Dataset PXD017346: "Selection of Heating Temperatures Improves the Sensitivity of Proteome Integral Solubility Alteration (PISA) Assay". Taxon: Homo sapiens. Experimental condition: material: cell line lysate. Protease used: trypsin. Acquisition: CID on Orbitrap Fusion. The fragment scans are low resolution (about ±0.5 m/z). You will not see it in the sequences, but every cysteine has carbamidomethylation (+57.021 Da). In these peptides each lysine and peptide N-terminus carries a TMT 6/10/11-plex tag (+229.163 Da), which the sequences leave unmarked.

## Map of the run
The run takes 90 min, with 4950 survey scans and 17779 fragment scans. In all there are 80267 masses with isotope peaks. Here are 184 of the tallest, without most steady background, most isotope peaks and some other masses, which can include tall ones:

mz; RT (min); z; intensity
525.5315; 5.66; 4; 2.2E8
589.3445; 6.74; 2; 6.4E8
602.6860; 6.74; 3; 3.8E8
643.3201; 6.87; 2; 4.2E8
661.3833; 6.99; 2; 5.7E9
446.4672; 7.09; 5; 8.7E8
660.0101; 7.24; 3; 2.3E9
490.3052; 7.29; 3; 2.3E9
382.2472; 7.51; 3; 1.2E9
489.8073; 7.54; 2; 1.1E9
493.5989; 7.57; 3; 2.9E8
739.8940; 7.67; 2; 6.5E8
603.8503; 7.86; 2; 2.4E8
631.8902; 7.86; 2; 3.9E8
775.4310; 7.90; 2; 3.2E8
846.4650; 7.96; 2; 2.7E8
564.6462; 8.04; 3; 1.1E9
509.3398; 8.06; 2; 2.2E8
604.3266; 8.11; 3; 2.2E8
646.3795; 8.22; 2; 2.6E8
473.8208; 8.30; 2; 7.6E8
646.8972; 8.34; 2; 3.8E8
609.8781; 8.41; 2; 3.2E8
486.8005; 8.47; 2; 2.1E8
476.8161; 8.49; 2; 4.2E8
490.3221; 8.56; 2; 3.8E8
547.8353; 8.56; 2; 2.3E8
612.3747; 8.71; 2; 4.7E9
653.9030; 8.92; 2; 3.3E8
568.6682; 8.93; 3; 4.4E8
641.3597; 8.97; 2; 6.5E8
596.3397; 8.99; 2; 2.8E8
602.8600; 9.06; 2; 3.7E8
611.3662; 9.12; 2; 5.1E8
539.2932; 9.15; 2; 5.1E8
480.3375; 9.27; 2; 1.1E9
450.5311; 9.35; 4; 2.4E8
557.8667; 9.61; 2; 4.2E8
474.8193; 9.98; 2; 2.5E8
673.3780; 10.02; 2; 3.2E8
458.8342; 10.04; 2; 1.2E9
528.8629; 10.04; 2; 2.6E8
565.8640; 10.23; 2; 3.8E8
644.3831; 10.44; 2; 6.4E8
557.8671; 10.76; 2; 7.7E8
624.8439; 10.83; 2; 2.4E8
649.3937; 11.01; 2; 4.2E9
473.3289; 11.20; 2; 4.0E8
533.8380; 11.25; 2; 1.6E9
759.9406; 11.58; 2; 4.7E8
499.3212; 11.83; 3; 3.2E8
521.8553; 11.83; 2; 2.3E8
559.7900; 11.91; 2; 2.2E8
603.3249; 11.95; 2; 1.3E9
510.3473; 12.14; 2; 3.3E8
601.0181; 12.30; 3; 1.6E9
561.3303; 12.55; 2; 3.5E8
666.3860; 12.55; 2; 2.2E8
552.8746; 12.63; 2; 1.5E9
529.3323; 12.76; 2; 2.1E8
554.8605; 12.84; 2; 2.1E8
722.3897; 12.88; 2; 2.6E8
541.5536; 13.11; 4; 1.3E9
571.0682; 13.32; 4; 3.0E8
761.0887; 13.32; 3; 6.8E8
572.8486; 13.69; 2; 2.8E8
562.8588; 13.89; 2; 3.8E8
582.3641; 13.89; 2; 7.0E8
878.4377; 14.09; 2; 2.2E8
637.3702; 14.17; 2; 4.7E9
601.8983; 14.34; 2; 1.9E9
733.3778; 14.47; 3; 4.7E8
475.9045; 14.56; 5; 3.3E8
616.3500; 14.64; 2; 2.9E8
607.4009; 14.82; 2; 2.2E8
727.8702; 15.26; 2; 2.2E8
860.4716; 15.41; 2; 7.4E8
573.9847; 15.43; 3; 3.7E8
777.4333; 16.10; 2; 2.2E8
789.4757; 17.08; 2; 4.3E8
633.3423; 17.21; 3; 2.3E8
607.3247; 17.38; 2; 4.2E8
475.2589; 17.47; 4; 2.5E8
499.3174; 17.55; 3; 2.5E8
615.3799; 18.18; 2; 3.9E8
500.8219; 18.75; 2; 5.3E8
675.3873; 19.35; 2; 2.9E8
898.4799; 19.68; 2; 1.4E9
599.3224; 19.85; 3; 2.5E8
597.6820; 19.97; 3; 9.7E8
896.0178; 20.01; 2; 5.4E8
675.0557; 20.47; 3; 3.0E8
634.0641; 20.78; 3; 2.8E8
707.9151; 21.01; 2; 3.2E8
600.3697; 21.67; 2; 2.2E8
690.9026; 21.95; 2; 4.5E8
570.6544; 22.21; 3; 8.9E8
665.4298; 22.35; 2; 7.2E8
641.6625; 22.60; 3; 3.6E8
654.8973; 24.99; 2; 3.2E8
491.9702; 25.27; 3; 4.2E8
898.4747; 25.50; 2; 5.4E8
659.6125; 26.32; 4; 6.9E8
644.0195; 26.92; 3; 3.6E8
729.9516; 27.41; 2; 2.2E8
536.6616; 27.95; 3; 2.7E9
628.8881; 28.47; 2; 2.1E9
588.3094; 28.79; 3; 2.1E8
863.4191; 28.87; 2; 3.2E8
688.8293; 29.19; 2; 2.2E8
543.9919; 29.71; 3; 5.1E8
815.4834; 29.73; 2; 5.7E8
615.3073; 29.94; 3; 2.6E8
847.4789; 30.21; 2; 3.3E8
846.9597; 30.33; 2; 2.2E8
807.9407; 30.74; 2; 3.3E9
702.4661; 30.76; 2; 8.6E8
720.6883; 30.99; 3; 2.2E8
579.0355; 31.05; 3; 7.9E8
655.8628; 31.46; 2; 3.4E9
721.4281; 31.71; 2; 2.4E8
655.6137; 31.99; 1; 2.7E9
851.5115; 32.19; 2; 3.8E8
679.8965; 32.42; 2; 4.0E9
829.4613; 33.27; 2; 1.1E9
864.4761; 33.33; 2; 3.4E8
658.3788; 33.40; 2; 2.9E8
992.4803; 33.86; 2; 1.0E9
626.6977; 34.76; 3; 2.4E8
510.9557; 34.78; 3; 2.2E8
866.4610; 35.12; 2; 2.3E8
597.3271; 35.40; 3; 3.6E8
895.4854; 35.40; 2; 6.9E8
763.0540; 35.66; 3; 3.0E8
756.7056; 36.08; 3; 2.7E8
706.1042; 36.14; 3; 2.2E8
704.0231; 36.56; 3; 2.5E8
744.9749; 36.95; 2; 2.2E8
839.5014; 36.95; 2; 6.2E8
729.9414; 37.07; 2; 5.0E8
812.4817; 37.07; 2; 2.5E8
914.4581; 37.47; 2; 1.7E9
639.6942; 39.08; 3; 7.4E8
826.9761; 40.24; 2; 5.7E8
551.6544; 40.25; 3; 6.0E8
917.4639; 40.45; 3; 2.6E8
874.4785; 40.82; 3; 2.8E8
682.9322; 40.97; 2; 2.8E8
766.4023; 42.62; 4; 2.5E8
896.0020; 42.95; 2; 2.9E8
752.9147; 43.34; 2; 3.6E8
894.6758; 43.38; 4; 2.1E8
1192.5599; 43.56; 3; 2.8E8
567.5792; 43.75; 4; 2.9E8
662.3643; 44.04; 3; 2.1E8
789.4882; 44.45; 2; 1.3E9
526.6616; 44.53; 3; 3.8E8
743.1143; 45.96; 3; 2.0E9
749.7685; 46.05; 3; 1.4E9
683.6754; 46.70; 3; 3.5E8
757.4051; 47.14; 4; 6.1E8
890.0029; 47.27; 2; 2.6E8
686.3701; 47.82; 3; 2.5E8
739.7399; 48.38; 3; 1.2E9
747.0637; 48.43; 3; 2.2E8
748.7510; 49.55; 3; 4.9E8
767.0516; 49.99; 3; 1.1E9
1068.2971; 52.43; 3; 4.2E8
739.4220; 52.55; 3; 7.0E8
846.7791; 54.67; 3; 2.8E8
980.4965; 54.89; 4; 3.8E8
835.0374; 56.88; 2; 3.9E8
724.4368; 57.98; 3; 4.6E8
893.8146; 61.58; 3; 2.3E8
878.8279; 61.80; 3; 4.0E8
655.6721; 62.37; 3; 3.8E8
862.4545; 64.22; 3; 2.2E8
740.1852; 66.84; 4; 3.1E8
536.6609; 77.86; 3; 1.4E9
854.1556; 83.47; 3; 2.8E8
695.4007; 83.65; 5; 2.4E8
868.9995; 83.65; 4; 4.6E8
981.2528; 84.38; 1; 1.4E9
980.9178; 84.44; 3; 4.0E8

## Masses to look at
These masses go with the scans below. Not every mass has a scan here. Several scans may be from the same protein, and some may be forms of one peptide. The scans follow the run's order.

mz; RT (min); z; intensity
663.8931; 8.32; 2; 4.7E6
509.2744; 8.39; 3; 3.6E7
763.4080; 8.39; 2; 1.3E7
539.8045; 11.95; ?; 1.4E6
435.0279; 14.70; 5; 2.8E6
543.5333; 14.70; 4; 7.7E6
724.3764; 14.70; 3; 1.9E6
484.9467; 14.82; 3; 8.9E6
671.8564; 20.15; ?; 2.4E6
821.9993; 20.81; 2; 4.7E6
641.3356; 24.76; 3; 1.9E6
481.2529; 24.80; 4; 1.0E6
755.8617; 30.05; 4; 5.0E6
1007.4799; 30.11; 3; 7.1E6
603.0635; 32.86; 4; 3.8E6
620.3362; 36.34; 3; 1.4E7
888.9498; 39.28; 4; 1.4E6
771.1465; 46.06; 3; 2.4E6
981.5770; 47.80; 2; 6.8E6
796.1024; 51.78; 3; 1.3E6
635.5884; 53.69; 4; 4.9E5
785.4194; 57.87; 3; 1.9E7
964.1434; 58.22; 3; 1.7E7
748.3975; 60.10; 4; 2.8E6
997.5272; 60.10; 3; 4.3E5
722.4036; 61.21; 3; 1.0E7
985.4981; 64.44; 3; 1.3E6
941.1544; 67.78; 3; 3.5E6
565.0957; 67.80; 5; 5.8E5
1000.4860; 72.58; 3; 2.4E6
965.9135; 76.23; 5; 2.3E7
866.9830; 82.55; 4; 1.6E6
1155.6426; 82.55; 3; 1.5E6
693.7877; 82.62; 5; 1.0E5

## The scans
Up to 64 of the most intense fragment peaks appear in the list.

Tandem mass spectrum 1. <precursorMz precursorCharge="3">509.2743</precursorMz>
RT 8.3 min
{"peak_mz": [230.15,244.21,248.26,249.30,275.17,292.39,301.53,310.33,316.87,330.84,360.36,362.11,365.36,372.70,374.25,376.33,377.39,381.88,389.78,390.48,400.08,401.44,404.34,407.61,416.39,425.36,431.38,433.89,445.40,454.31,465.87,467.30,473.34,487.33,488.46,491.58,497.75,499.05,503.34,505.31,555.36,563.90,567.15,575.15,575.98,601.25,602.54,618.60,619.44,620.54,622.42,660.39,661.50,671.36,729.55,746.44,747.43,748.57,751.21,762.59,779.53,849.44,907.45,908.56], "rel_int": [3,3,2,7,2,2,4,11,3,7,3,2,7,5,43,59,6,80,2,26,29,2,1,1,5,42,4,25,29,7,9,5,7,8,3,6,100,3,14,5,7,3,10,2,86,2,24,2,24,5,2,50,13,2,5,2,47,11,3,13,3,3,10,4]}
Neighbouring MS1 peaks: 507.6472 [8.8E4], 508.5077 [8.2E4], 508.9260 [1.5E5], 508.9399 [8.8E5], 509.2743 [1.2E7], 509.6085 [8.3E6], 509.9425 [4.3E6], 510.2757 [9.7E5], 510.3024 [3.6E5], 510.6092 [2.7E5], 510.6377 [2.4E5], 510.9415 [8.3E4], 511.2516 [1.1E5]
Assignments: 376.33 y1+, 505.31 y2+, 619.44 y3+, 310.33 y3++, 779.53 y4+, 390.48 y4++, 433.89 y5++, 563.90 y7++, 660.39 b4+, 330.84 b4++, 747.43 b5+, 374.25 b5++, 907.45 b6+, 454.31 b6++, 575.98 b8++, 487.33 y2-H2O+, 849.44 y5-NH3+, 445.40 b6-H2O++, 503.34 precursor-H2O+++, 377.39 y1+ M+1, 488.46 y2-H2O+ M+1, 661.50 b4+ M+1, 748.57 b5+ M+1, 908.56 b6+ M+1
Assignment: GLPYSCNEK (confidence 99%)
Protein: G-rich sequence factor 1 (GRSF1, Q12849)

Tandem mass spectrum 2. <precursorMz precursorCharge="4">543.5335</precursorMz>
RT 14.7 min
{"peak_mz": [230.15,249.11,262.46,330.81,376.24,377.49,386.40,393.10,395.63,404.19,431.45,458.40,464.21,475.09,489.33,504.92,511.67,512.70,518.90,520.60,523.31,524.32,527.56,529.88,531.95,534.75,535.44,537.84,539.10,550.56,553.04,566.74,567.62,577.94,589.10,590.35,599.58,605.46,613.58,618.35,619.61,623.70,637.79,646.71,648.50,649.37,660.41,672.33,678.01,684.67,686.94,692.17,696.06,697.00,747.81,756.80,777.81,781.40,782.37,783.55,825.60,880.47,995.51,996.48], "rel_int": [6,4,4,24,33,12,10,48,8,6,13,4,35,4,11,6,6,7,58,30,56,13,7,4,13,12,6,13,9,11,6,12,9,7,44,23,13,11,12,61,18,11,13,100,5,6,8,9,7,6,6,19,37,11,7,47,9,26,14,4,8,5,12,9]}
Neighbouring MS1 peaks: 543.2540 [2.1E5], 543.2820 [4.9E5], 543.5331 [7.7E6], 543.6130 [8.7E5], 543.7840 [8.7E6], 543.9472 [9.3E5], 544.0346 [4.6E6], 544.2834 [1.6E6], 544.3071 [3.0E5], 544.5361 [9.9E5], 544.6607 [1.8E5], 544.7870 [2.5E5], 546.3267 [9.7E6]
Assignments: 376.24 y1+, 523.31 y2+, 660.41 y3+, 330.81 y3++, 520.60 y6++, 589.10 y7++, 393.10 y7+++, 646.71 y8++, 431.45 y8+++, 696.06 y9++, 777.81 y10++, 518.90 y10+++, 489.33 b2+, 618.35 b3+, 781.40 b4+, 880.47 b5+, 995.51 b6+, 566.74 b7++, 623.70 b8++, 692.17 b9++, 756.80 b10++, 550.56 b11+++, 599.58 b12+++, 686.94 y9-H2O++, 590.35 a3+, 464.21 y9+++ or y5++, 539.10 precursor-H2O++++, 524.32 y2+ M+1, 782.37 b4+ M+1, 996.48 b6+ M+1
Assignment: VCEYVDHLHEHFK (confidence 99%)
Protein: Mitochondrial enolase superfamily member 1 (ENOSF1, Q7L5Y1)

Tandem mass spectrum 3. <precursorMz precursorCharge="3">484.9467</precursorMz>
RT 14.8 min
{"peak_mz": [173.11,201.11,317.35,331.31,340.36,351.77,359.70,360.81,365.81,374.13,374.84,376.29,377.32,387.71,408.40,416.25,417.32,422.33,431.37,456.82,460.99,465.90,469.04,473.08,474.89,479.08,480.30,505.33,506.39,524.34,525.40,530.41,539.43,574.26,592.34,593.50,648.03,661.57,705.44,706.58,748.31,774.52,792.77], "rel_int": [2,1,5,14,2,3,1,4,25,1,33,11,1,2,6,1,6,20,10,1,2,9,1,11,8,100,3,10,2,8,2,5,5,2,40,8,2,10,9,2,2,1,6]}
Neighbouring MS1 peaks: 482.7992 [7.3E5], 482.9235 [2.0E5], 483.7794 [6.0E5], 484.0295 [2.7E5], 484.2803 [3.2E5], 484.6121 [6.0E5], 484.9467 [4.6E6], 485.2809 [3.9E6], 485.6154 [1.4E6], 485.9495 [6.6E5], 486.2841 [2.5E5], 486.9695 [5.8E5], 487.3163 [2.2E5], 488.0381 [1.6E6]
Assignments: 661.57 y3+, 431.37 y5++, 474.89 y6++, 505.33 b2+, 592.34 b3+, 340.36 b4++, 422.33 y5-H2O++, 465.90 y6-H2O++, 539.43 y7-H2O++, 331.31 y3++ or b4-H2O++, 479.08 precursor-H2O+++, 506.39 b2+ M+1, 593.50 b3+ M+1
Assignment: QM[+15.9949]SSLKER (confidence 35%); something unlisted (confidence 65%)
Protein: ELKS/Rab6-interacting/CAST family member 1 (ERC1, Q8IUD2), if the peptide is right

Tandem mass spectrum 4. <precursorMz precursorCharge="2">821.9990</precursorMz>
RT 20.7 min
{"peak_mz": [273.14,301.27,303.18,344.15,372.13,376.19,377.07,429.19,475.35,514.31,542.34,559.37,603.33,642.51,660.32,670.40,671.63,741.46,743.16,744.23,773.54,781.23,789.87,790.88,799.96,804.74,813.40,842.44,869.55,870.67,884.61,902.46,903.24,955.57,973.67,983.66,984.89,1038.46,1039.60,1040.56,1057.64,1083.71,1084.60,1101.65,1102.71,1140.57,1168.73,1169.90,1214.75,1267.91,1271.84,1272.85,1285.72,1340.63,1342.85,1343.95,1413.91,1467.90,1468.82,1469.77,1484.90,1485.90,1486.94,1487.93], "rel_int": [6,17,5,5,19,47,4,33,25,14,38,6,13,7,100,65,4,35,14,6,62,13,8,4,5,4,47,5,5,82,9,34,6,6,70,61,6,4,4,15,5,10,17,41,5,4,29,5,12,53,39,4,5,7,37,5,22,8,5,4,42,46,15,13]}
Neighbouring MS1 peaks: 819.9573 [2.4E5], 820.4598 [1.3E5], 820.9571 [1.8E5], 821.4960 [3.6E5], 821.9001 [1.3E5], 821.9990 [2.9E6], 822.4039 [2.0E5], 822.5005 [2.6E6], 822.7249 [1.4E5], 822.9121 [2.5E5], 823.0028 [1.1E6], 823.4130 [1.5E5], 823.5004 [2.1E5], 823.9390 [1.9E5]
Assignments: 376.19 y1+, 475.35 y2+, 603.33 y3+, 660.32 y4+, 773.54 y5+, 902.46 y6+, 973.67 y7+, 1101.65 y8+, 1214.75 y9+, 1271.84 y10+, 1342.85 y11+, 301.27 b1+, 372.13 b2+, 429.19 b3+, 542.34 b4+, 670.40 b5+, 741.46 b6+, 870.67 b7+, 983.66 b8+, 1040.56 b9+, 1168.73 b10+, 1267.91 b11+, 884.61 y6-H2O+, 1083.71 y8-H2O+, 1084.60 y8-NH3+, 273.14 a1+, 344.15 a2+, 514.31 a4+, 842.44 a7+, 1140.57 a10+, 813.40 precursor-H2O++, 377.07 y1+ M+1, 1102.71 y8+ M+1, 1169.90 b10+ M+1, 1272.85 y10+ M+1, 1343.95 y11+ M+1
Assignment: AAGLQAEIGQVK (confidence 99%)
Protein: ELKS/Rab6-interacting/CAST family member 1 (ERC1, Q8IUD2)

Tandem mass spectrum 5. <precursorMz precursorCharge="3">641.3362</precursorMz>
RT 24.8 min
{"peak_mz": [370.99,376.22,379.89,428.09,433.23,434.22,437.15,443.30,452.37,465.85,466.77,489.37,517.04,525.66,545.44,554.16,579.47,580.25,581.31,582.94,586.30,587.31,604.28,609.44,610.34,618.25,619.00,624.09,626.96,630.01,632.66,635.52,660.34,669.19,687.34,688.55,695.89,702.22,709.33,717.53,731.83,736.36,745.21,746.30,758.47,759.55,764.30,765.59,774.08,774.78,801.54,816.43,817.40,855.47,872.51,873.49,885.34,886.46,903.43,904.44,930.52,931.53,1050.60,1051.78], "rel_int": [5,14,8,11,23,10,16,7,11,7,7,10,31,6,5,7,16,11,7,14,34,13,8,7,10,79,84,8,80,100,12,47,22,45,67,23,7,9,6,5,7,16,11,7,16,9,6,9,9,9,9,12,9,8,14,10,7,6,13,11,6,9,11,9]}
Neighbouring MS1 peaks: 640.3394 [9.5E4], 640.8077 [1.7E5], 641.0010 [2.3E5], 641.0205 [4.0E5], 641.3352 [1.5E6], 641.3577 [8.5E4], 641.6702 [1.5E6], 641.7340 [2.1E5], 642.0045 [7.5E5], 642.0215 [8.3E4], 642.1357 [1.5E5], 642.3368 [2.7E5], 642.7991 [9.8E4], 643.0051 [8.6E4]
Assignments: 376.22 y1+, 765.59 y4+, 517.04 y6++, 582.94 y7++, 618.25 y8++, 687.34 b4+, 758.47 b5+, 579.47 b8++, 774.08 b11++, 609.44 y8-H2O++, 626.96 b9-H2O++, 635.52 precursor-H2O+++, 759.55 b5+ M+1
Assignment: DNDIAMMHLEFK (confidence 90%)
Protein: Enteropeptidase (TMPRSS15, P98073)

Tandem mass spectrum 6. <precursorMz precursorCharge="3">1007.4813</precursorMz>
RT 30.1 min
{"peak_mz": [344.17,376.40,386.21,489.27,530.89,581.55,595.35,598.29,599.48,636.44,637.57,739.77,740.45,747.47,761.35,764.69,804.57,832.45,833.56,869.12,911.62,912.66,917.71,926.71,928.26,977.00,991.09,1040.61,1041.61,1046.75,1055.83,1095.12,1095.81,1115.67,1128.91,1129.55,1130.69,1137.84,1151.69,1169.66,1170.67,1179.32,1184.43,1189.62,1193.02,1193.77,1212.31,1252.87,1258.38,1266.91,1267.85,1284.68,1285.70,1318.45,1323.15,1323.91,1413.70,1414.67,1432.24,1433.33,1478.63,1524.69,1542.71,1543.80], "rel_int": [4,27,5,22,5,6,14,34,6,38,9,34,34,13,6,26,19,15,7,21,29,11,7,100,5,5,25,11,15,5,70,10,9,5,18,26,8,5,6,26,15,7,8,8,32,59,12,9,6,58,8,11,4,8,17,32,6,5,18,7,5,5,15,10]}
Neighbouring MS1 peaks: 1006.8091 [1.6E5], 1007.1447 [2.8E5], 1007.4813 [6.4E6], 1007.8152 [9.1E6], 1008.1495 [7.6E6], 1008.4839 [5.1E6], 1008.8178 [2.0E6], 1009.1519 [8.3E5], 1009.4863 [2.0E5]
Assignments: 376.40 y1+, 489.27 y2+, 636.44 y3+, 764.69 y4+, 911.62 y5+, 1040.61 y6+, 1169.66 y7+, 1284.68 y8+, 1413.70 y9+, 1542.71 y10+, 1095.12 y16++, 1212.31 y18++, 1318.45 y20++, 386.21 b1+, 598.29 b3+, 761.35 b4+, 832.45 b5+, 530.89 b7++, 1189.62 b8+, 595.35 b8++, 1478.63 b11+, 739.77 b11++, 804.57 b12++, 869.12 b13++, 926.71 b14++, 991.09 b15++, 1055.83 b16++, 1128.91 b17++, 1193.02 b18++, 1266.91 b19++, 1323.15 b20++, 747.47 y4-NH3+, 1151.69 y7-H2O+, 1524.69 y10-H2O+, 1184.43 b18-H2O++ or b18-NH3++, 599.48 b3+ M+1, 637.57 y3+ M+1, 833.56 b5+ M+1, 912.66 y5+ M+1, 1170.67 y7+ M+1, 1285.70 y8+ M+1, 1414.67 y9+ M+1, 1543.80 y10+ M+1
Assignment: RPDYAPMESSDEEDEEFQFIK (confidence 99%)
Protein: Microfibrillar-associated protein 1 (MFAP1, P55081)

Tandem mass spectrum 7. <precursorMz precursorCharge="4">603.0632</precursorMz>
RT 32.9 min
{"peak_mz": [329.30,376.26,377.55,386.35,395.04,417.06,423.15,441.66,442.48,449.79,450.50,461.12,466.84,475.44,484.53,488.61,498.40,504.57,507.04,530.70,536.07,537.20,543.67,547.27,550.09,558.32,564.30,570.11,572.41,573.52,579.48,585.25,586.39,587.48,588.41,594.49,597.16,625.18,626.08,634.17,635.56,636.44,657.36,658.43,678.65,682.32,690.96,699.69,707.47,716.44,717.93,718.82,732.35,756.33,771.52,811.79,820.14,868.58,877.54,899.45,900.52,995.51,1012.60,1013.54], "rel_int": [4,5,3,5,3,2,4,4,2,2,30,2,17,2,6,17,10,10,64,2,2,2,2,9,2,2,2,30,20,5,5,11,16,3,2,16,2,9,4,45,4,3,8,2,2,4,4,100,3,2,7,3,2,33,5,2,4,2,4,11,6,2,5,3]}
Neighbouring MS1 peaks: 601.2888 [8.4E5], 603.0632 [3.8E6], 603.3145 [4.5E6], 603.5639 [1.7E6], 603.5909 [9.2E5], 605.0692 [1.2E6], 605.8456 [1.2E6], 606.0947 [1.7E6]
Assignments: 376.26 y1+, 572.41 y3+, 488.61 y6++, 570.11 y7++, 634.17 y8++, 699.69 y9++, 756.33 y10++, 820.14 y11++, 586.39 b3+, 657.36 b4+, 771.52 b5+, 899.45 b6+, 450.50 b6++, 1012.60 b7+, 507.04 b7++, 717.93 b10++, 995.51 b7-NH3+, 573.52 y3+ M+1, 587.48 b3+ M+1, 658.43 b4+ M+1, 900.52 b6+ M+1, 1013.54 b7+ M+1
Assignment: INEANQLMQYDQCLT[-18.0106]K (confidence 85%); INEANQLMQYD[-18.0106]QCLTK (confidence 5%)
The site of the modification is ambiguous.
Protein: N-acetylgalactosaminyltransferase 7 (GALNT7, Q86SF2)

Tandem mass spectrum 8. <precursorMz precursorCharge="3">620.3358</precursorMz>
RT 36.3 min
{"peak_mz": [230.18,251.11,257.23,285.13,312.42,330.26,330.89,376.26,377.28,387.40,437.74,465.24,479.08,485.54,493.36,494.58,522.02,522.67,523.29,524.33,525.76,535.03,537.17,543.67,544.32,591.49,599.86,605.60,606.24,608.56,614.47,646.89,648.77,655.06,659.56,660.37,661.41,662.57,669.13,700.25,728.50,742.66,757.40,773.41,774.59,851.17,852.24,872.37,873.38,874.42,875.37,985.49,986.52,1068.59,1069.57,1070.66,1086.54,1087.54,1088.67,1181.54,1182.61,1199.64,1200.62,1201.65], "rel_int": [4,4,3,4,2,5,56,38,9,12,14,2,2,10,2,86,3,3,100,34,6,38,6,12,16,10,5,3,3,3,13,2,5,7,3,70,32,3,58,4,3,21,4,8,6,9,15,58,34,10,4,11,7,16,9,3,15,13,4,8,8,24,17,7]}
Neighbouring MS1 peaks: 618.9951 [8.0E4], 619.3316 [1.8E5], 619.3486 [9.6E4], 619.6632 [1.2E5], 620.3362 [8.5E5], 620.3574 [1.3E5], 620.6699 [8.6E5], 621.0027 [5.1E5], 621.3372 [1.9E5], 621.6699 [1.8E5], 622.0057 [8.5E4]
Assignments: 376.26 y1+, 523.29 y2+, 660.37 y3+, 330.89 y3++, 773.41 y4+, 437.74 y5++, 494.58 y6++, 537.17 b2+, 700.25 b3+, 757.40 b4+, 872.37 b5+, 985.49 b6+, 493.36 b6++, 1086.54 b7+, 543.67 b7++, 1199.64 b8+, 669.13 b9++, 742.66 b10++, 485.54 y6-H2O++, 535.03 b7-H2O++, 1181.54 b8-H2O+, 591.49 b8-H2O++, 387.40 y4++ or y8+++, 614.47 precursor-H2O+++, 524.33 y2+ M+1, 661.41 y3+ M+1, 873.38 b5+ M+1, 986.52 b6+ M+1, 1200.62 b8+ M+1
Assignment: FCYGDITIHFK (confidence 99%)
Protein: PDZ domain-containing protein 8 (PDZD8, Q8NEN9)

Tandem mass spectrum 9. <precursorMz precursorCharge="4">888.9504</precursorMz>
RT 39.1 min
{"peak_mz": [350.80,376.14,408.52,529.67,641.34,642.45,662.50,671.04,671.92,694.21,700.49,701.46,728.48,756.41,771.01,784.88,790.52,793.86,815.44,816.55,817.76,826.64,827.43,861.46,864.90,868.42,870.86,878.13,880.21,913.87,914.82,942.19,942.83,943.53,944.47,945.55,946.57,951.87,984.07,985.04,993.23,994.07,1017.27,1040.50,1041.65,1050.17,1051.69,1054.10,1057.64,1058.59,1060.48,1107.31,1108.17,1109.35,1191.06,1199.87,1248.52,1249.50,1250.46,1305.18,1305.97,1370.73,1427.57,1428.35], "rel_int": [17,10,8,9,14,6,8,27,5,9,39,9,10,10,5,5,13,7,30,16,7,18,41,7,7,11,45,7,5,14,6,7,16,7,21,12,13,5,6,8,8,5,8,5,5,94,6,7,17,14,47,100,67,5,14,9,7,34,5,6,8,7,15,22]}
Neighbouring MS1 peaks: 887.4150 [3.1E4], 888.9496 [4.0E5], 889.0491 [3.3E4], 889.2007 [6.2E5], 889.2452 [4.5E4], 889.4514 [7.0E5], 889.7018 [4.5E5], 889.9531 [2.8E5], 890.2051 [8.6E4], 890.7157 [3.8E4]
Assignments: 376.14 y1+, 700.49 y4+, 350.80 y4++, 815.44 y5+, 408.52 y5++, 944.47 y6+, 1057.64 y7+, 529.67 y7++, 671.04 y10++, 728.48 y11++, 878.13 b14++, 942.83 b15++, 1107.31 b18++, 1248.52 b21++, 1305.18 b22++, 1427.57 b24++, 993.23 y15++ or b16++, 701.46 y4+ M+1, 816.55 y5+ M+1, 945.55 y6+ M+1, 1058.59 y7+ M+1
Assignment: PPSRPSPDSSESDWETLDPSVLEDPNLK (confidence 90%)
Protein: Late secretory pathway protein AVL9 homolog (AVL9, Q8NBF6)

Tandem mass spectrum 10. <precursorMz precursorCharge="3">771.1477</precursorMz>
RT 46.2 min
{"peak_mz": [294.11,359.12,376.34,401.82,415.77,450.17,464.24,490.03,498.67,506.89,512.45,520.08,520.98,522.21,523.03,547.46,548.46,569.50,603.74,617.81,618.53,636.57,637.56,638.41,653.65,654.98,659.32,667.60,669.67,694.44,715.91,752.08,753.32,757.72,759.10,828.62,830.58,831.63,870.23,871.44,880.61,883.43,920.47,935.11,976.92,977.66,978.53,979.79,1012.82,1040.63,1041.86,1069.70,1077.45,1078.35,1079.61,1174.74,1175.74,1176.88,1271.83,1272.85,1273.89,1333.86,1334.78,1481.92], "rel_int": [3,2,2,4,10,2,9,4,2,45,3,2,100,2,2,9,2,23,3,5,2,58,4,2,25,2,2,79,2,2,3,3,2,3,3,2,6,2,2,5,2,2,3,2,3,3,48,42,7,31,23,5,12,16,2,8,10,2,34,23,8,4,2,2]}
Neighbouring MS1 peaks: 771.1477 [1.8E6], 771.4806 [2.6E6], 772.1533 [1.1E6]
Assignments: 978.53 y9+, 490.03 y9++, 1077.45 y10+, 1174.74 y11+, 1271.83 y12+, 636.57 y12++, 1481.92 y14+, 359.12 b1+, 830.58 b3+, 415.77 b3++, 464.24 b4++, 1040.63 b5+, 520.98 b5++, 569.50 b6++, 1333.86 b8+, 667.60 b8++, 715.91 b9++, 831.63 b3+ M+1, 1272.85 y12+ M+1, 1334.78 b8+ M+1
Assignment: ENKPLPPVPIPNLVGIR (confidence 99%)
Protein: Mannosyl-oligosaccharide 1,2-alpha-mannosidase IB (MAN1A2, O60476)

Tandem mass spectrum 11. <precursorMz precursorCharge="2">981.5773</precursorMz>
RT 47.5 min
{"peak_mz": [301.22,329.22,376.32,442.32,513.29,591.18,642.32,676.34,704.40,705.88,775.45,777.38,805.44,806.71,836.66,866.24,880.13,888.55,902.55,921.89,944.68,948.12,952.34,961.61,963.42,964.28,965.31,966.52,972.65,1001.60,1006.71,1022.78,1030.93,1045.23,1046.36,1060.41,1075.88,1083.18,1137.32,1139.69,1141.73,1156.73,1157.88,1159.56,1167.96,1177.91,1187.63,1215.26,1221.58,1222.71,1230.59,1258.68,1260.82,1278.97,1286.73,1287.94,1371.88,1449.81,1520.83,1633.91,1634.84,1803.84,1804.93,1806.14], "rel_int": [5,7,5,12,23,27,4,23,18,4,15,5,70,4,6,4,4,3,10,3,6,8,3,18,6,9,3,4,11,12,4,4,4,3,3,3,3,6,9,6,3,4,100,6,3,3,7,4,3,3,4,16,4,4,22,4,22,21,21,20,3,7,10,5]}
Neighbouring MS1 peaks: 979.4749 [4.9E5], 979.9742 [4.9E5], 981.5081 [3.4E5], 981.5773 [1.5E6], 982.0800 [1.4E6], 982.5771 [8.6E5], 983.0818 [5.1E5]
Assignments: 376.32 y1+, 591.18 y4+, 704.40 y5+, 775.45 y6+, 961.61 y7+, 1157.88 y9+, 1286.73 y10+, 1449.81 y11+, 1520.83 y12+, 1633.91 y13+, 329.22 b1+, 442.32 b2+, 513.29 b3+, 676.34 b4+, 805.44 b5+, 902.55 b6+, 1001.60 b7+, 1187.63 b8+, 1258.68 b9+, 1371.88 b10+, 1139.69 y9-H2O+, 301.22 a1+, 777.38 a5+, 972.65 precursor-H2O++, 1634.84 y13+ M+1
Assignment: VLAYEPVWAIGTGK (confidence 99%)
Protein: Triosephosphate isomerase (TPI1, P60174)

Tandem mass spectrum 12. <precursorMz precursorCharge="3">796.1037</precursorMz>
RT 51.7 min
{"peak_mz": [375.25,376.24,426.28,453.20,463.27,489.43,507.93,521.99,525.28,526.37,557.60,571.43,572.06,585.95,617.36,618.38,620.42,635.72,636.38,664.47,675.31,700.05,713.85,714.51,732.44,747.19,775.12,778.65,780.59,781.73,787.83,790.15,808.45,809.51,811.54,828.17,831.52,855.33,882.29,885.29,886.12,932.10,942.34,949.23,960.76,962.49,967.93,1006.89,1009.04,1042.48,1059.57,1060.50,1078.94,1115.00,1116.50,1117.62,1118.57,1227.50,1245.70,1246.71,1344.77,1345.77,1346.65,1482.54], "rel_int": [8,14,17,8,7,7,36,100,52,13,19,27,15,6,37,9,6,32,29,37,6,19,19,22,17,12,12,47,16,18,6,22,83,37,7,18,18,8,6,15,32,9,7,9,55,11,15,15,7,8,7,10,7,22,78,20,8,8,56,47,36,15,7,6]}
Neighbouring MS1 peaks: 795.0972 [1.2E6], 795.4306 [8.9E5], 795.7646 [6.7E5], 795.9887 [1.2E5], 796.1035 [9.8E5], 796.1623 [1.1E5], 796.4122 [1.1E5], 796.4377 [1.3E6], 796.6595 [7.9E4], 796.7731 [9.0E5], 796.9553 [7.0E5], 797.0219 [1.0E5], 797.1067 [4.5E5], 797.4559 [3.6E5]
Assignments: 375.25 y3+, 617.36 y5+, 732.44 y6+, 831.52 y7+, 960.76 y8+, 1059.57 y9+, 1116.50 y10+, 1245.70 y11+, 1344.77 y12+, 426.28 b2+, 525.28 b3+, 808.45 b5+, 1042.48 b7+, 521.99 b7++, 571.43 b8++, 635.72 b9++, 664.47 b10++, 713.85 b11++, 778.65 b12++, 828.17 b13++, 885.29 b14++, 1006.89 b16++, 526.37 b3+ M+1, 618.38 y5+ M+1, 809.51 b5+ M+1, 1117.62 y10+ M+1, 1246.71 y11+ M+1, 1345.77 y12+ M+1
Assignment: PVVPWPHVEGVEVDLESIR (confidence 99%)
Protein: N-acetylgalactosaminyltransferase 7 (GALNT7, Q86SF2)

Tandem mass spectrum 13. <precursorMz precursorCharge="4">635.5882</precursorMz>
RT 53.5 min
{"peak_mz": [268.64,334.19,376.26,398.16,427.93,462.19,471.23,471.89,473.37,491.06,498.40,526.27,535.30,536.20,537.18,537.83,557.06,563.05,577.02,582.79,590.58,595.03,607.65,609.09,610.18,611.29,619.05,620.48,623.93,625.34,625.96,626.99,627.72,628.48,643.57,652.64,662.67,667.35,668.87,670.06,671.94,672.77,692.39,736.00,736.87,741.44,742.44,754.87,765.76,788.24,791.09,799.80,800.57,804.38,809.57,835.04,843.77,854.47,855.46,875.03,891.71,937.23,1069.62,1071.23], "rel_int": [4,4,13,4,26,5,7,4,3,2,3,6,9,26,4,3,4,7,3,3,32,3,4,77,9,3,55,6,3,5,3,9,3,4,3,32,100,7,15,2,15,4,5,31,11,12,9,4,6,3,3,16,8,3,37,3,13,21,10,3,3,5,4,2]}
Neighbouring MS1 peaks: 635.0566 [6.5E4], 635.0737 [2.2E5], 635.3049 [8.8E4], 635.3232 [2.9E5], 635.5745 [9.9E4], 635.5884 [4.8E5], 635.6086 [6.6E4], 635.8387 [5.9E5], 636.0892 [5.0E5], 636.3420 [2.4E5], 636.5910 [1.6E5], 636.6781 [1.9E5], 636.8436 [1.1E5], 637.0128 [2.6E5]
Assignments: 376.26 y1+, 536.20 y2+, 268.64 y2++, 667.35 y3+, 334.19 y3++, 398.16 y4++, 590.58 y8++, 619.05 y9++, 662.67 y10++, 736.00 y11++, 799.80 y12++, 843.77 y13++, 628.48 b4+, 741.44 b5+, 854.47 b6+, 427.93 b6++, 1069.62 b8+, 535.30 b8++, 609.09 b9++, 652.64 b10++, 671.94 b11-H2O++, 537.18 y2+ M+1, 855.46 b6+ M+1
Assignment: LGDLLISQFSGPSAEQMCK (confidence 99%)
Protein: Rho guanine nucleotide exchange factor 2 (ARHGEF2, Q92974)

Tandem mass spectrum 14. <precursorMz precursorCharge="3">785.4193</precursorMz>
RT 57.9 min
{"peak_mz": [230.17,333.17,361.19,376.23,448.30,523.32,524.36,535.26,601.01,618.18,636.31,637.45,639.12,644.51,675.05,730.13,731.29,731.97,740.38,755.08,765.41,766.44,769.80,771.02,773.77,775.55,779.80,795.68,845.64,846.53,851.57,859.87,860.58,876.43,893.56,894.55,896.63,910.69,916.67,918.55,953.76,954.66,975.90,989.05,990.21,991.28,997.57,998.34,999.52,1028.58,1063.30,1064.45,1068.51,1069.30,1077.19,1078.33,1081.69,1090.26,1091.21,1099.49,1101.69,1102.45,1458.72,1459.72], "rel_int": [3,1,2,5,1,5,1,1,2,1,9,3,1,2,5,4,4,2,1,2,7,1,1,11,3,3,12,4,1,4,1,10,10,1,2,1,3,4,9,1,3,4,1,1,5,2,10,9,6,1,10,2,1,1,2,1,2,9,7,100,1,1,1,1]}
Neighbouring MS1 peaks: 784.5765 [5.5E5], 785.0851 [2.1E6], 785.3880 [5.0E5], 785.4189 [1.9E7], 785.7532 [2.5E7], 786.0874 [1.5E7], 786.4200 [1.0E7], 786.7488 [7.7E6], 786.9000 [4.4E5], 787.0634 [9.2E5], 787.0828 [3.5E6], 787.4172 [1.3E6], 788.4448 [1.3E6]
Assignments: 376.23 y1+, 523.32 y2+, 1099.49 y7+, 601.01 y8++, 730.13 y11++, 910.69 y14++, 997.57 y16++, 361.19 b1+, 896.63 b6+, 916.67 b15++, 990.21 b16++, 765.41 b5-H2O+, 775.55 b13-H2O++, 636.31 y3+ or b4+, 859.87 b14++ or y13++, 779.80 precursor-H2O+++, 524.36 y2+ M+1, 766.44 b5-H2O+ M+1
Assignment: MSSTFIGNSTAIQELFK plus a sodium ion in place of a proton (+21.982 Da), site not determined (confidence 90%)
Protein: Tubulin beta-3 chain (TUBB3, Q13509)

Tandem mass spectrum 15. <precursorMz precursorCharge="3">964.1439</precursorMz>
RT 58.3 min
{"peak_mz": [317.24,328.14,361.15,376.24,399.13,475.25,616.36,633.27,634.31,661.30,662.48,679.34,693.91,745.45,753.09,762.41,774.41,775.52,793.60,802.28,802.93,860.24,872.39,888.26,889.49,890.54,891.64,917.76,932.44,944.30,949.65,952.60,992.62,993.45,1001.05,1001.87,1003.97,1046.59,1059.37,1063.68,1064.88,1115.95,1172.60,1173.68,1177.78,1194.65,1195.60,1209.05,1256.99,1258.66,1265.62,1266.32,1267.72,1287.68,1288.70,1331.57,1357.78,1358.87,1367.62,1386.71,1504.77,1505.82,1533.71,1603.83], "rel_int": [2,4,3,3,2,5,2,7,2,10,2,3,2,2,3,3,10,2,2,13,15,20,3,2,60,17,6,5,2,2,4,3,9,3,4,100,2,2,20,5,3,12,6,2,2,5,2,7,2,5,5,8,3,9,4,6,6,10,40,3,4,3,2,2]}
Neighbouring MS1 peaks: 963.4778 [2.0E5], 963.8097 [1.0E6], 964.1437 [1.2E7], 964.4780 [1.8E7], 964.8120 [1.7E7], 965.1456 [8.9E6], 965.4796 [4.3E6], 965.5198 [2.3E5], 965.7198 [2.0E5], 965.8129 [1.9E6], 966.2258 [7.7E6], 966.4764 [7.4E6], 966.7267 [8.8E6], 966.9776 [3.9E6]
Assignments: 376.24 y1+, 762.41 y4+, 992.62 y6+, 1063.68 y7+, 1194.65 y8+, 1357.78 y9+, 679.34 y9++, 1504.77 y10+, 753.09 y10++, 1603.83 y11+, 802.28 y11++, 860.24 y12++, 917.76 y13++, 1001.87 y15++, 1059.37 y16++, 1115.95 y17++, 1265.62 y19++, 361.15 b1+, 475.25 b2+, 661.30 b3+, 774.41 b4+, 889.49 b5+, 1172.60 b8+, 1287.68 b9+, 1386.71 b10+, 693.91 b10++, 1533.71 b11+, 793.60 y11-H2O++, 872.39 b5-NH3+, 662.48 b3+ M+1, 775.52 b4+ M+1, 890.54 b5+ M+1, 993.45 y6+ M+1, 1064.88 y7+ M+1, 1173.68 b8+ M+1, 1195.60 y8+ M+1, 1288.70 b9+ M+1, 1505.82 y10+ M+1
Assignment: MNWIDAPDDVFYMATEETRK (confidence 98%)
Protein: Metastasis-associated protein MTA1 (MTA1, Q13330)

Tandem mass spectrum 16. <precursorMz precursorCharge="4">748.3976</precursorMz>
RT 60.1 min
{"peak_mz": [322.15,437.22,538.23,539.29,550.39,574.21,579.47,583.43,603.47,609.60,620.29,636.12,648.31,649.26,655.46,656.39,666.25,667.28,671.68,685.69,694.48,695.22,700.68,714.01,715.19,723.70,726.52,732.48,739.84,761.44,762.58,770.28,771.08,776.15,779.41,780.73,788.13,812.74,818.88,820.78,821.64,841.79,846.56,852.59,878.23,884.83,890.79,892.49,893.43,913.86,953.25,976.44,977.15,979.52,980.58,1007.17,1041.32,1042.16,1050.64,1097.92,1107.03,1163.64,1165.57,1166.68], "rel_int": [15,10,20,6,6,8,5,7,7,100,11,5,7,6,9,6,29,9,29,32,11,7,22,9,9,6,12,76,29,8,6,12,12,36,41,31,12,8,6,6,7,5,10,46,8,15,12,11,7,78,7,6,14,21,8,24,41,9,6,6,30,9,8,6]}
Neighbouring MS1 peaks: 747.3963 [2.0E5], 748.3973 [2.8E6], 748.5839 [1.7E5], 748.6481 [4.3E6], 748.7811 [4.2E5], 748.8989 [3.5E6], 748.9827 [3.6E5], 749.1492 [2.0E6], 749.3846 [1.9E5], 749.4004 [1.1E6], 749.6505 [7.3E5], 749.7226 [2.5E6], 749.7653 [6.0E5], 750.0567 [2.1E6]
Assignments: 322.15 y2+, 437.22 y3+, 538.23 y4+, 666.25 y5+, 779.41 y6+, 892.49 y7+, 979.52 y8+, 1165.57 y9+, 583.43 y9++, 726.52 y12++, 550.39 b8++, 685.69 b11++, 714.01 b12++, 770.28 b13++, 878.23 b15++, 913.86 b16++, 1107.03 b19++, 648.31 y5-H2O+, 539.29 y4+ M+1, 667.28 y5+ M+1, 893.43 y7+ M+1, 980.58 y8+ M+1, 1166.68 y9+ M+1
Assignment: GLHLYGTQGNVGLTNAWSIIQTDFR (confidence 99%)
Protein: Tetraspanin-4 (TSPAN4, O14817)

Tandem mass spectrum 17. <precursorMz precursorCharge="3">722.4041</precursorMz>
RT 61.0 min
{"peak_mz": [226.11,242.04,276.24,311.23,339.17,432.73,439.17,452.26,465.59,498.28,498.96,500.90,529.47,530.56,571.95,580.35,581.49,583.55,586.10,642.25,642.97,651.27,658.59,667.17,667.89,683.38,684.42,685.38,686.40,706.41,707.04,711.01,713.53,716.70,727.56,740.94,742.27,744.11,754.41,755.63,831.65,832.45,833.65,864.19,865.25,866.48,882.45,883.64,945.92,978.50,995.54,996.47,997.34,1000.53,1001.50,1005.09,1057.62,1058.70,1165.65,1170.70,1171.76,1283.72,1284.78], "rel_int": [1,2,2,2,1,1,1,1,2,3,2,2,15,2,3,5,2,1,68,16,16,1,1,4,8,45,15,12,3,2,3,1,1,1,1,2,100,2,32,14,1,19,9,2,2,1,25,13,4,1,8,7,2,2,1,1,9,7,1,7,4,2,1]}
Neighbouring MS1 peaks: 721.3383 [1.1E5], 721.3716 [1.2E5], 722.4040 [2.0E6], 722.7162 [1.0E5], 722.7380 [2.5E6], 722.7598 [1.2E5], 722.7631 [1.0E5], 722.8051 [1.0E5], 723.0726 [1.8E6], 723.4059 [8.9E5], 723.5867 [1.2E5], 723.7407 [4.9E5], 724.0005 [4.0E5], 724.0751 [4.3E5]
Assignments: 683.38 y5+, 754.41 y6+, 882.45 y7+, 995.54 y8+, 498.28 y8++, 1165.65 y10+, 832.45 b5+, 1000.53 b7+, 500.90 b7++, 1057.62 b8+, 529.47 b8++, 1170.70 b9+, 586.10 b9++, 1283.72 b10+, 642.25 b10++, 706.41 b11++, 742.27 b12++, 684.42 y5+ M+1, 833.65 b5+ M+1, 883.64 y7+ M+1, 1001.50 b7+ M+1, 1058.70 b8+ M+1, 1171.76 b9+ M+1, 1284.78 b10+ M+1
Assignment: NEIVFPAGILQAPFYTR (confidence 99%)
Protein: Endothelin-converting enzyme 1 (ECE1, P42892)

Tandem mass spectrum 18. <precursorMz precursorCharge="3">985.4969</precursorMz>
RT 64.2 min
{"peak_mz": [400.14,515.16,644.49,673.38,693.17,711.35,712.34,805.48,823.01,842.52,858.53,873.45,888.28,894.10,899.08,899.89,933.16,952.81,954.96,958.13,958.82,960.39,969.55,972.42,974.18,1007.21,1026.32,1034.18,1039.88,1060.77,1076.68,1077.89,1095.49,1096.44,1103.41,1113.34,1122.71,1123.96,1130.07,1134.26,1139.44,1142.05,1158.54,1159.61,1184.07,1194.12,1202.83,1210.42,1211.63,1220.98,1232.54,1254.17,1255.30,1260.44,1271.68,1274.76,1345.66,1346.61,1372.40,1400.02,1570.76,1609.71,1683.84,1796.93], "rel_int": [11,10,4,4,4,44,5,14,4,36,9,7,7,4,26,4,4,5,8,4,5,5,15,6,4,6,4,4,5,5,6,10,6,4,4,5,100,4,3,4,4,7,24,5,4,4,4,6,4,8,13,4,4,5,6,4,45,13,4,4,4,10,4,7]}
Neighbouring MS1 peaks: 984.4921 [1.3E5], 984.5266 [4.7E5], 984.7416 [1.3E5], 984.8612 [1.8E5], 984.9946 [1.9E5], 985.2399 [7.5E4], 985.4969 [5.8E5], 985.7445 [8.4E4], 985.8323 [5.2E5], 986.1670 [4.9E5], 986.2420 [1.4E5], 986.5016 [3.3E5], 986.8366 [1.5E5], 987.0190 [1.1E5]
Assignments: 400.14 y3+, 515.16 y4+, 711.35 y6+, 858.53 y7+, 972.42 y8+, 1158.54 y10+, 1271.68 y11+, 1609.71 y14+, 805.48 y14++, 873.45 b5+, 1103.41 b7+, 1232.54 b8+, 1345.66 b9+, 1570.76 b11+, 1683.84 b12+, 842.52 b12++, 1796.93 b13+, 899.08 b13++, 1122.71 b17++, 712.34 y6+ M+1, 1159.61 y10+ M+1, 1346.61 b9+ M+1
Assignment: MYSYVTEELPQLIN[+0.9840]ANFPVDPQR (confidence 90%); MYSYVTEELPQLINAN[+0.9840]FPVDPQR (confidence 5%)
The site of the modification is ambiguous.
Protein: S-formylglutathione hydrolase (ESD, P10768)

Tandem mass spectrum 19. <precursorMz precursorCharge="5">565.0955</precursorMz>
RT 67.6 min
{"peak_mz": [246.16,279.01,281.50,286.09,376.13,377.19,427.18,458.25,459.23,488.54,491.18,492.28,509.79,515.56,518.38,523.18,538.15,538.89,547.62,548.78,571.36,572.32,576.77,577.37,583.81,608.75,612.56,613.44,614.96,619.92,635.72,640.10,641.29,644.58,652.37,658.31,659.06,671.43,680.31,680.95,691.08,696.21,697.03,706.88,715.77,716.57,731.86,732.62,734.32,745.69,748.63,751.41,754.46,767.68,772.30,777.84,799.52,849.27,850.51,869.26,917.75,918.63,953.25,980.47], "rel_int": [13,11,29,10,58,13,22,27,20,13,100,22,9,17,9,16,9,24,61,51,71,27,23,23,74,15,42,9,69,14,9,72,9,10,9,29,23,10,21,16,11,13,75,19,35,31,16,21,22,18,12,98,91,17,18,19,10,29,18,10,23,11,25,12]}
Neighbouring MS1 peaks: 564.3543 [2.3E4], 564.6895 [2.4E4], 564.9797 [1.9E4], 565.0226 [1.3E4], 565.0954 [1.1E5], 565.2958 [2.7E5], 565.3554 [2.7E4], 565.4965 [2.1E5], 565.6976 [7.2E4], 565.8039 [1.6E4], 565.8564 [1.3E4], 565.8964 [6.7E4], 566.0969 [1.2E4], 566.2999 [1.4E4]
Assignments: 376.13 y1+, 491.18 y2+, 680.31 y10++, 715.77 y11++, 772.30 y12++, 614.96 y15+++, 751.41 y18+++, 458.25 b2+, 571.36 b3+, 734.32 b4+, 980.47 b6+, 696.21 b10++, 731.86 b11++, 767.68 b12++, 953.25 b15++, 849.27 b5+ or b13++, 377.19 y1+ M+1, 492.28 y2+ M+1, 572.32 b3+ M+1
Assignment: EVIYDMLNALAAYHAPEEADK (confidence 99%)
Protein: E3 ubiquitin-protein ligase HUWE1 (HUWE1, Q7Z6Z7)

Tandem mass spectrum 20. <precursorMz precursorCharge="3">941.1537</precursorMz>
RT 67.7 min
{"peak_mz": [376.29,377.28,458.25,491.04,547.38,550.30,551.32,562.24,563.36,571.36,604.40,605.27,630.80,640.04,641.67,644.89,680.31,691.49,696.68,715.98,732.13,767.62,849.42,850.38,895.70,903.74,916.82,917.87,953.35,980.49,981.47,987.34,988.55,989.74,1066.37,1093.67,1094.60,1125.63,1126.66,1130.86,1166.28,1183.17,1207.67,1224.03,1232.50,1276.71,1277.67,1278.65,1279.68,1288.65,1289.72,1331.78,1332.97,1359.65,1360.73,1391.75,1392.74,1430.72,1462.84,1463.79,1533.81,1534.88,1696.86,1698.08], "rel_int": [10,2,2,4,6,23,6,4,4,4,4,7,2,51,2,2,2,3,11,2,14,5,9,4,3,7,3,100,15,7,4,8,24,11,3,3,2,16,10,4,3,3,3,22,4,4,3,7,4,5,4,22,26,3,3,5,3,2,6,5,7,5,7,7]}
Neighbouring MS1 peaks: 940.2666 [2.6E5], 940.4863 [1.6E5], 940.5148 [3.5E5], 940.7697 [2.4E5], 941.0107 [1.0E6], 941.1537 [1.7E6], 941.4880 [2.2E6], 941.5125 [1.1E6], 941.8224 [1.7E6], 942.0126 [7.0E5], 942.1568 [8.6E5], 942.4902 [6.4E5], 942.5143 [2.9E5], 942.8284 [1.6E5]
The same neutral mass as scan 19, at another charge and at about the same time. The peaks in common include scan 19's b2+, b3+, b6+, b11++, b12++, b15++, y1+ and y10++.
Assignments: 376.29 y1+, 562.24 y3+, 691.49 y4+, 988.55 y7+, 1125.63 y8+, 1288.65 y9+, 644.89 y9++, 1359.65 y10+, 680.31 y10++, 1430.72 y11+, 458.25 b2+, 571.36 b3+, 849.42 b5+, 980.49 b6+, 1093.67 b7+, 1207.67 b8+, 1278.65 b9+, 640.04 b9++, 1391.75 b10+, 1462.84 b11+, 732.13 b11++, 1533.81 b12+, 767.62 b12++, 1696.86 b13+, 917.87 b14++, 953.35 b15++, 1166.28 b19++, 1224.03 b20++, 696.68 b10++ or y17+++, 377.28 y1+ M+1, 850.38 b5+ M+1, 981.47 b6+ M+1, 989.74 y7+ M+1, 1094.60 b7+ M+1, 1126.66 y8+ M+1, 1279.68 b9+ M+1, 1289.72 y9+ M+1, 1360.73 y10+ M+1, 1392.74 b10+ M+1, 1463.79 b11+ M+1, 1534.88 b12+ M+1
Assignment: EVIYDMLNALAAYHAPEEADK (confidence 99%)
Protein: E3 ubiquitin-protein ligase HUWE1 (HUWE1, Q7Z6Z7)

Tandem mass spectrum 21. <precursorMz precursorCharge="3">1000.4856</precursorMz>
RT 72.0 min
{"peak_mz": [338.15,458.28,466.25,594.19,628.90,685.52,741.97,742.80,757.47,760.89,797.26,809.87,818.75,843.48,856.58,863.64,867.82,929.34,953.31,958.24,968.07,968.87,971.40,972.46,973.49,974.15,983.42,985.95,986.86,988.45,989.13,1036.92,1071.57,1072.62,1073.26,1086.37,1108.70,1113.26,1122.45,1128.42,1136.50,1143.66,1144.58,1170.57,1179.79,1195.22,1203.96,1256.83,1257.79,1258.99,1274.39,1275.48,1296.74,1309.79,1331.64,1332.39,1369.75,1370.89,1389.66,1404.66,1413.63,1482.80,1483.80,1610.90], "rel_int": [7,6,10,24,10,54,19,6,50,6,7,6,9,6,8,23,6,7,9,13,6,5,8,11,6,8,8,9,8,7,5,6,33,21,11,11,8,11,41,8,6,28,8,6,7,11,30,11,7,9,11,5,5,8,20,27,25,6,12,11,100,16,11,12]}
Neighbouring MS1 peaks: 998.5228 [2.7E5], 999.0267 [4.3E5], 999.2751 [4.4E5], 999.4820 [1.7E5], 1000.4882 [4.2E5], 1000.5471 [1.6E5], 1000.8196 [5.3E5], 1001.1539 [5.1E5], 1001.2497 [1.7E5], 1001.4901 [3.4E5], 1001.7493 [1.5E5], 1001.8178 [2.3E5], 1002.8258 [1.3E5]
Assignments: 338.15 y2+, 466.25 y3+, 594.19 y4+, 757.47 y5+, 856.58 y6+, 971.40 y7+, 1086.37 y8+, 1143.66 y9+, 1274.39 y10+, 1389.66 y11+, 843.48 b6+, 972.46 b7+, 1071.57 b8+, 1128.42 b9+, 1256.83 b10+, 1369.75 b11+, 685.52 b11++, 1482.80 b12+, 741.97 b12++, 1610.90 b13+, 1122.45 b19++, 1203.96 b20++, 1331.64 b22++, 1413.63 b23++, 953.31 y7-H2O+, 1113.26 b19-H2O++, 628.90 b10++ or y10-H2O++, 863.64 b14++ or y14-H2O++, 1258.99 y21++ or b21-H2O++, 973.49 b7+ M+1, 1144.58 y9+ M+1, 1257.79 b10+ M+1, 1275.48 y10+ M+1, 1370.89 b11+ M+1, 1483.80 b12+ M+1
Assignment: PGVMTQEVGQLLQDMGDDVYQQYR (confidence 99%)
Protein: E3 ubiquitin-protein ligase HUWE1 (HUWE1, Q7Z6Z7)

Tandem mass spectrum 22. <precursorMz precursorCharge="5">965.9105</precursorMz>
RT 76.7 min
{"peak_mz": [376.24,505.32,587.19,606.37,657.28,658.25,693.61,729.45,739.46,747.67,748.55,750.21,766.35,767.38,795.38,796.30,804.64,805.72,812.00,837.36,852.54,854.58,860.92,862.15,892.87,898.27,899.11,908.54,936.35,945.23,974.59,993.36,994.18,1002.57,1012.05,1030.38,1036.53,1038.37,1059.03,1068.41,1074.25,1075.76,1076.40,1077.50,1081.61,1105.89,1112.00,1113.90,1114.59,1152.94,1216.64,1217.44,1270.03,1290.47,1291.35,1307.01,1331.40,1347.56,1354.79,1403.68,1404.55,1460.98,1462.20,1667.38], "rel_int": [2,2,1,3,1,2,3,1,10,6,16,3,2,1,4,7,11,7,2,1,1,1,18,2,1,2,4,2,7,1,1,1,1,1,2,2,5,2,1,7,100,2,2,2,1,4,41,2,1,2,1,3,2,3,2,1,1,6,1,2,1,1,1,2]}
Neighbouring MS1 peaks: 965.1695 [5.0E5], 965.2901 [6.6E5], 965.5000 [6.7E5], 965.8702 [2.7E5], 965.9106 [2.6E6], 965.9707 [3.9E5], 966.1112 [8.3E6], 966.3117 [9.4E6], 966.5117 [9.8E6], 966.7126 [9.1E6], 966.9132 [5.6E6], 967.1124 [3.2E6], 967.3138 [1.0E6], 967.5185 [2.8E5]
Assignments: 376.24 y1+, 505.32 y2+, 606.37 y3+, 766.35 y4+, 908.54 y6+, 804.64 y12++, 860.92 y13++, 1290.47 b19++, 1403.68 b21++, 767.38 y4+ M+1
Assignment: SYPGSQLDILIDQGKDDQFLLDGQLLPDNFIAACTEK (confidence 90%)
Protein: S-formylglutathione hydrolase (ESD, P10768)

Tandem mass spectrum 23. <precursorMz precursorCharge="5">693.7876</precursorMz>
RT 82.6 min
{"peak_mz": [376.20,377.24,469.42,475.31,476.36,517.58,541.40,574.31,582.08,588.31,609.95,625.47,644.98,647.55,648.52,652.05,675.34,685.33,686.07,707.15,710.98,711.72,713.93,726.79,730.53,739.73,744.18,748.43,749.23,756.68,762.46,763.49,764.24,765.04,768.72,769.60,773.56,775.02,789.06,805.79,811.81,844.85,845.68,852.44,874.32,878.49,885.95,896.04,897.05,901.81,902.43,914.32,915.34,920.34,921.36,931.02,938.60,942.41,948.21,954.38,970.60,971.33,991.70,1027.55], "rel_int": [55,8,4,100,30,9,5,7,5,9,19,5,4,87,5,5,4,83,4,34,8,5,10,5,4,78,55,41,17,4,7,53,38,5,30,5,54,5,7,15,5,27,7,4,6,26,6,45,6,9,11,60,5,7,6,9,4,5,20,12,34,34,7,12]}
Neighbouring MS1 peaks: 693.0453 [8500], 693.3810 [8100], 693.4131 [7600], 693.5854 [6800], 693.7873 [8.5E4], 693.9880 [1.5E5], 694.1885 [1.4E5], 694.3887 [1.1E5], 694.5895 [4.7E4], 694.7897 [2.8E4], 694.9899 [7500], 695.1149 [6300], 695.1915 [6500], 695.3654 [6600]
Assignments: 376.20 y1+, 475.31 y2+, 588.31 y3+, 675.34 y4+, 762.46 y5+, 517.58 y8++, 707.15 y11++, 713.93 b10++, 914.32 b14++, 1027.55 b16++, 763.49 b11++ or y12++, 970.60 y16++ or b15++, 377.24 y1+ M+1, 476.36 y2+ M+1
Assignment: VNSEQEHFLIVPFGLLYSEVTASSLVK (confidence 99%)
Protein: Alpha-adducin (ADD1, P35611)

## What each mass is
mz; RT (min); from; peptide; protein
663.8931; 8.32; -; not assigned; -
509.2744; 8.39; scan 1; GLPYSCNEK; GRSF1
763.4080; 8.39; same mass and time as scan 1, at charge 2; GLPYSCNEK; GRSF1
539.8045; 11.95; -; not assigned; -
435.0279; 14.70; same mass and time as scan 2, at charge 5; VCEYVDHLHEHFK; ENOSF1
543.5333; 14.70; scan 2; VCEYVDHLHEHFK; ENOSF1
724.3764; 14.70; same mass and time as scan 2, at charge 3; VCEYVDHLHEHFK; ENOSF1
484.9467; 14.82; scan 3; QM[+15.9949]SSLKER (only a guess); ERC1, if the peptide is right
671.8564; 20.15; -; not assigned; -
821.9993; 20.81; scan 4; AAGLQAEIGQVK; ERC1
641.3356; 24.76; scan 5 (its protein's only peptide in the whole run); DNDIAMMHLEFK; TMPRSS15 (rests on one peptide)
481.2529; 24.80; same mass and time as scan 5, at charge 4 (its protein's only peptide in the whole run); DNDIAMMHLEFK; TMPRSS15 (rests on one peptide)
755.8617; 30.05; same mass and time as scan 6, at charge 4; RPDYAPMESSDEEDEEFQFIK; MFAP1
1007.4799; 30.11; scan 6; RPDYAPMESSDEEDEEFQFIK; MFAP1
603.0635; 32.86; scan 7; INEANQLMQYDQCLT[-18.0106]K (site uncertain); GALNT7
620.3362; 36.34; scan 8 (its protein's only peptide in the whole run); FCYGDITIHFK; PDZD8 (rests on one peptide)
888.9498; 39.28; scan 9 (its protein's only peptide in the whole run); PPSRPSPDSSESDWETLDPSVLEDPNLK; AVL9 (rests on one peptide)
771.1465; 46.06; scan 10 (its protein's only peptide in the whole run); ENKPLPPVPIPNLVGIR; MAN1A2 (rests on one peptide)
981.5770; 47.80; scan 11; VLAYEPVWAIGTGK; TPI1
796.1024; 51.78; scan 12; PVVPWPHVEGVEVDLESIR; GALNT7
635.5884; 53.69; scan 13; LGDLLISQFSGPSAEQMCK; ARHGEF2
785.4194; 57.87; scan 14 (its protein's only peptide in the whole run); MSSTFIGNSTAIQELFK and a sodium ion in place of a proton (+21.982 Da), position not fixed by the fragments; TUBB3 (rests on one peptide)
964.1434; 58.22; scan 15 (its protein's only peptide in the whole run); MNWIDAPDDVFYMATEETRK; MTA1 (rests on one peptide)
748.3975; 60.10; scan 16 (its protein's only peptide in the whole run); GLHLYGTQGNVGLTNAWSIIQTDFR; TSPAN4 (rests on one peptide)
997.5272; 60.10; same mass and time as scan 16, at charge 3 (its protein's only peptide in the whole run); GLHLYGTQGNVGLTNAWSIIQTDFR; TSPAN4 (rests on one peptide)
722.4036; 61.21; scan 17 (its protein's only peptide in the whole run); NEIVFPAGILQAPFYTR; ECE1 (rests on one peptide)
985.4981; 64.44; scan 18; MYSYVTEELPQLIN[+0.9840]ANFPVDPQR (site uncertain); ESD
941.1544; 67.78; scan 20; EVIYDMLNALAAYHAPEEADK; HUWE1
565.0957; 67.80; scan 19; EVIYDMLNALAAYHAPEEADK; HUWE1
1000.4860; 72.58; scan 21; PGVMTQEVGQLLQDMGDDVYQQYR; HUWE1
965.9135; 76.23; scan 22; SYPGSQLDILIDQGKDDQFLLDGQLLPDNFIAACTEK; ESD
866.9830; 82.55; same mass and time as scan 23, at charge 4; VNSEQEHFLIVPFGLLYSEVTASSLVK; ADD1
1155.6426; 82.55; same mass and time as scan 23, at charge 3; VNSEQEHFLIVPFGLLYSEVTASSLVK; ADD1
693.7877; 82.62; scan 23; VNSEQEHFLIVPFGLLYSEVTASSLVK; ADD1

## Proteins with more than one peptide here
- Scans 7 and 12: 2 peptides of N-acetylgalactosaminyltransferase 7 (GALNT7, Q86SF2). These scans cover residues 68-86 and 573-588 of its 657 residues.
- Scans 18 and 22: 2 peptides of S-formylglutathione hydrolase (ESD, P10768). These scans cover residues 120-142 and 210-246 of its 282 residues.
- Scans 19, 20 and 21: 2 peptides of E3 ubiquitin-protein ligase HUWE1 (HUWE1, Q7Z6Z7). These scans cover residues 1944-1964 and 1969-1992 of its 4374 residues.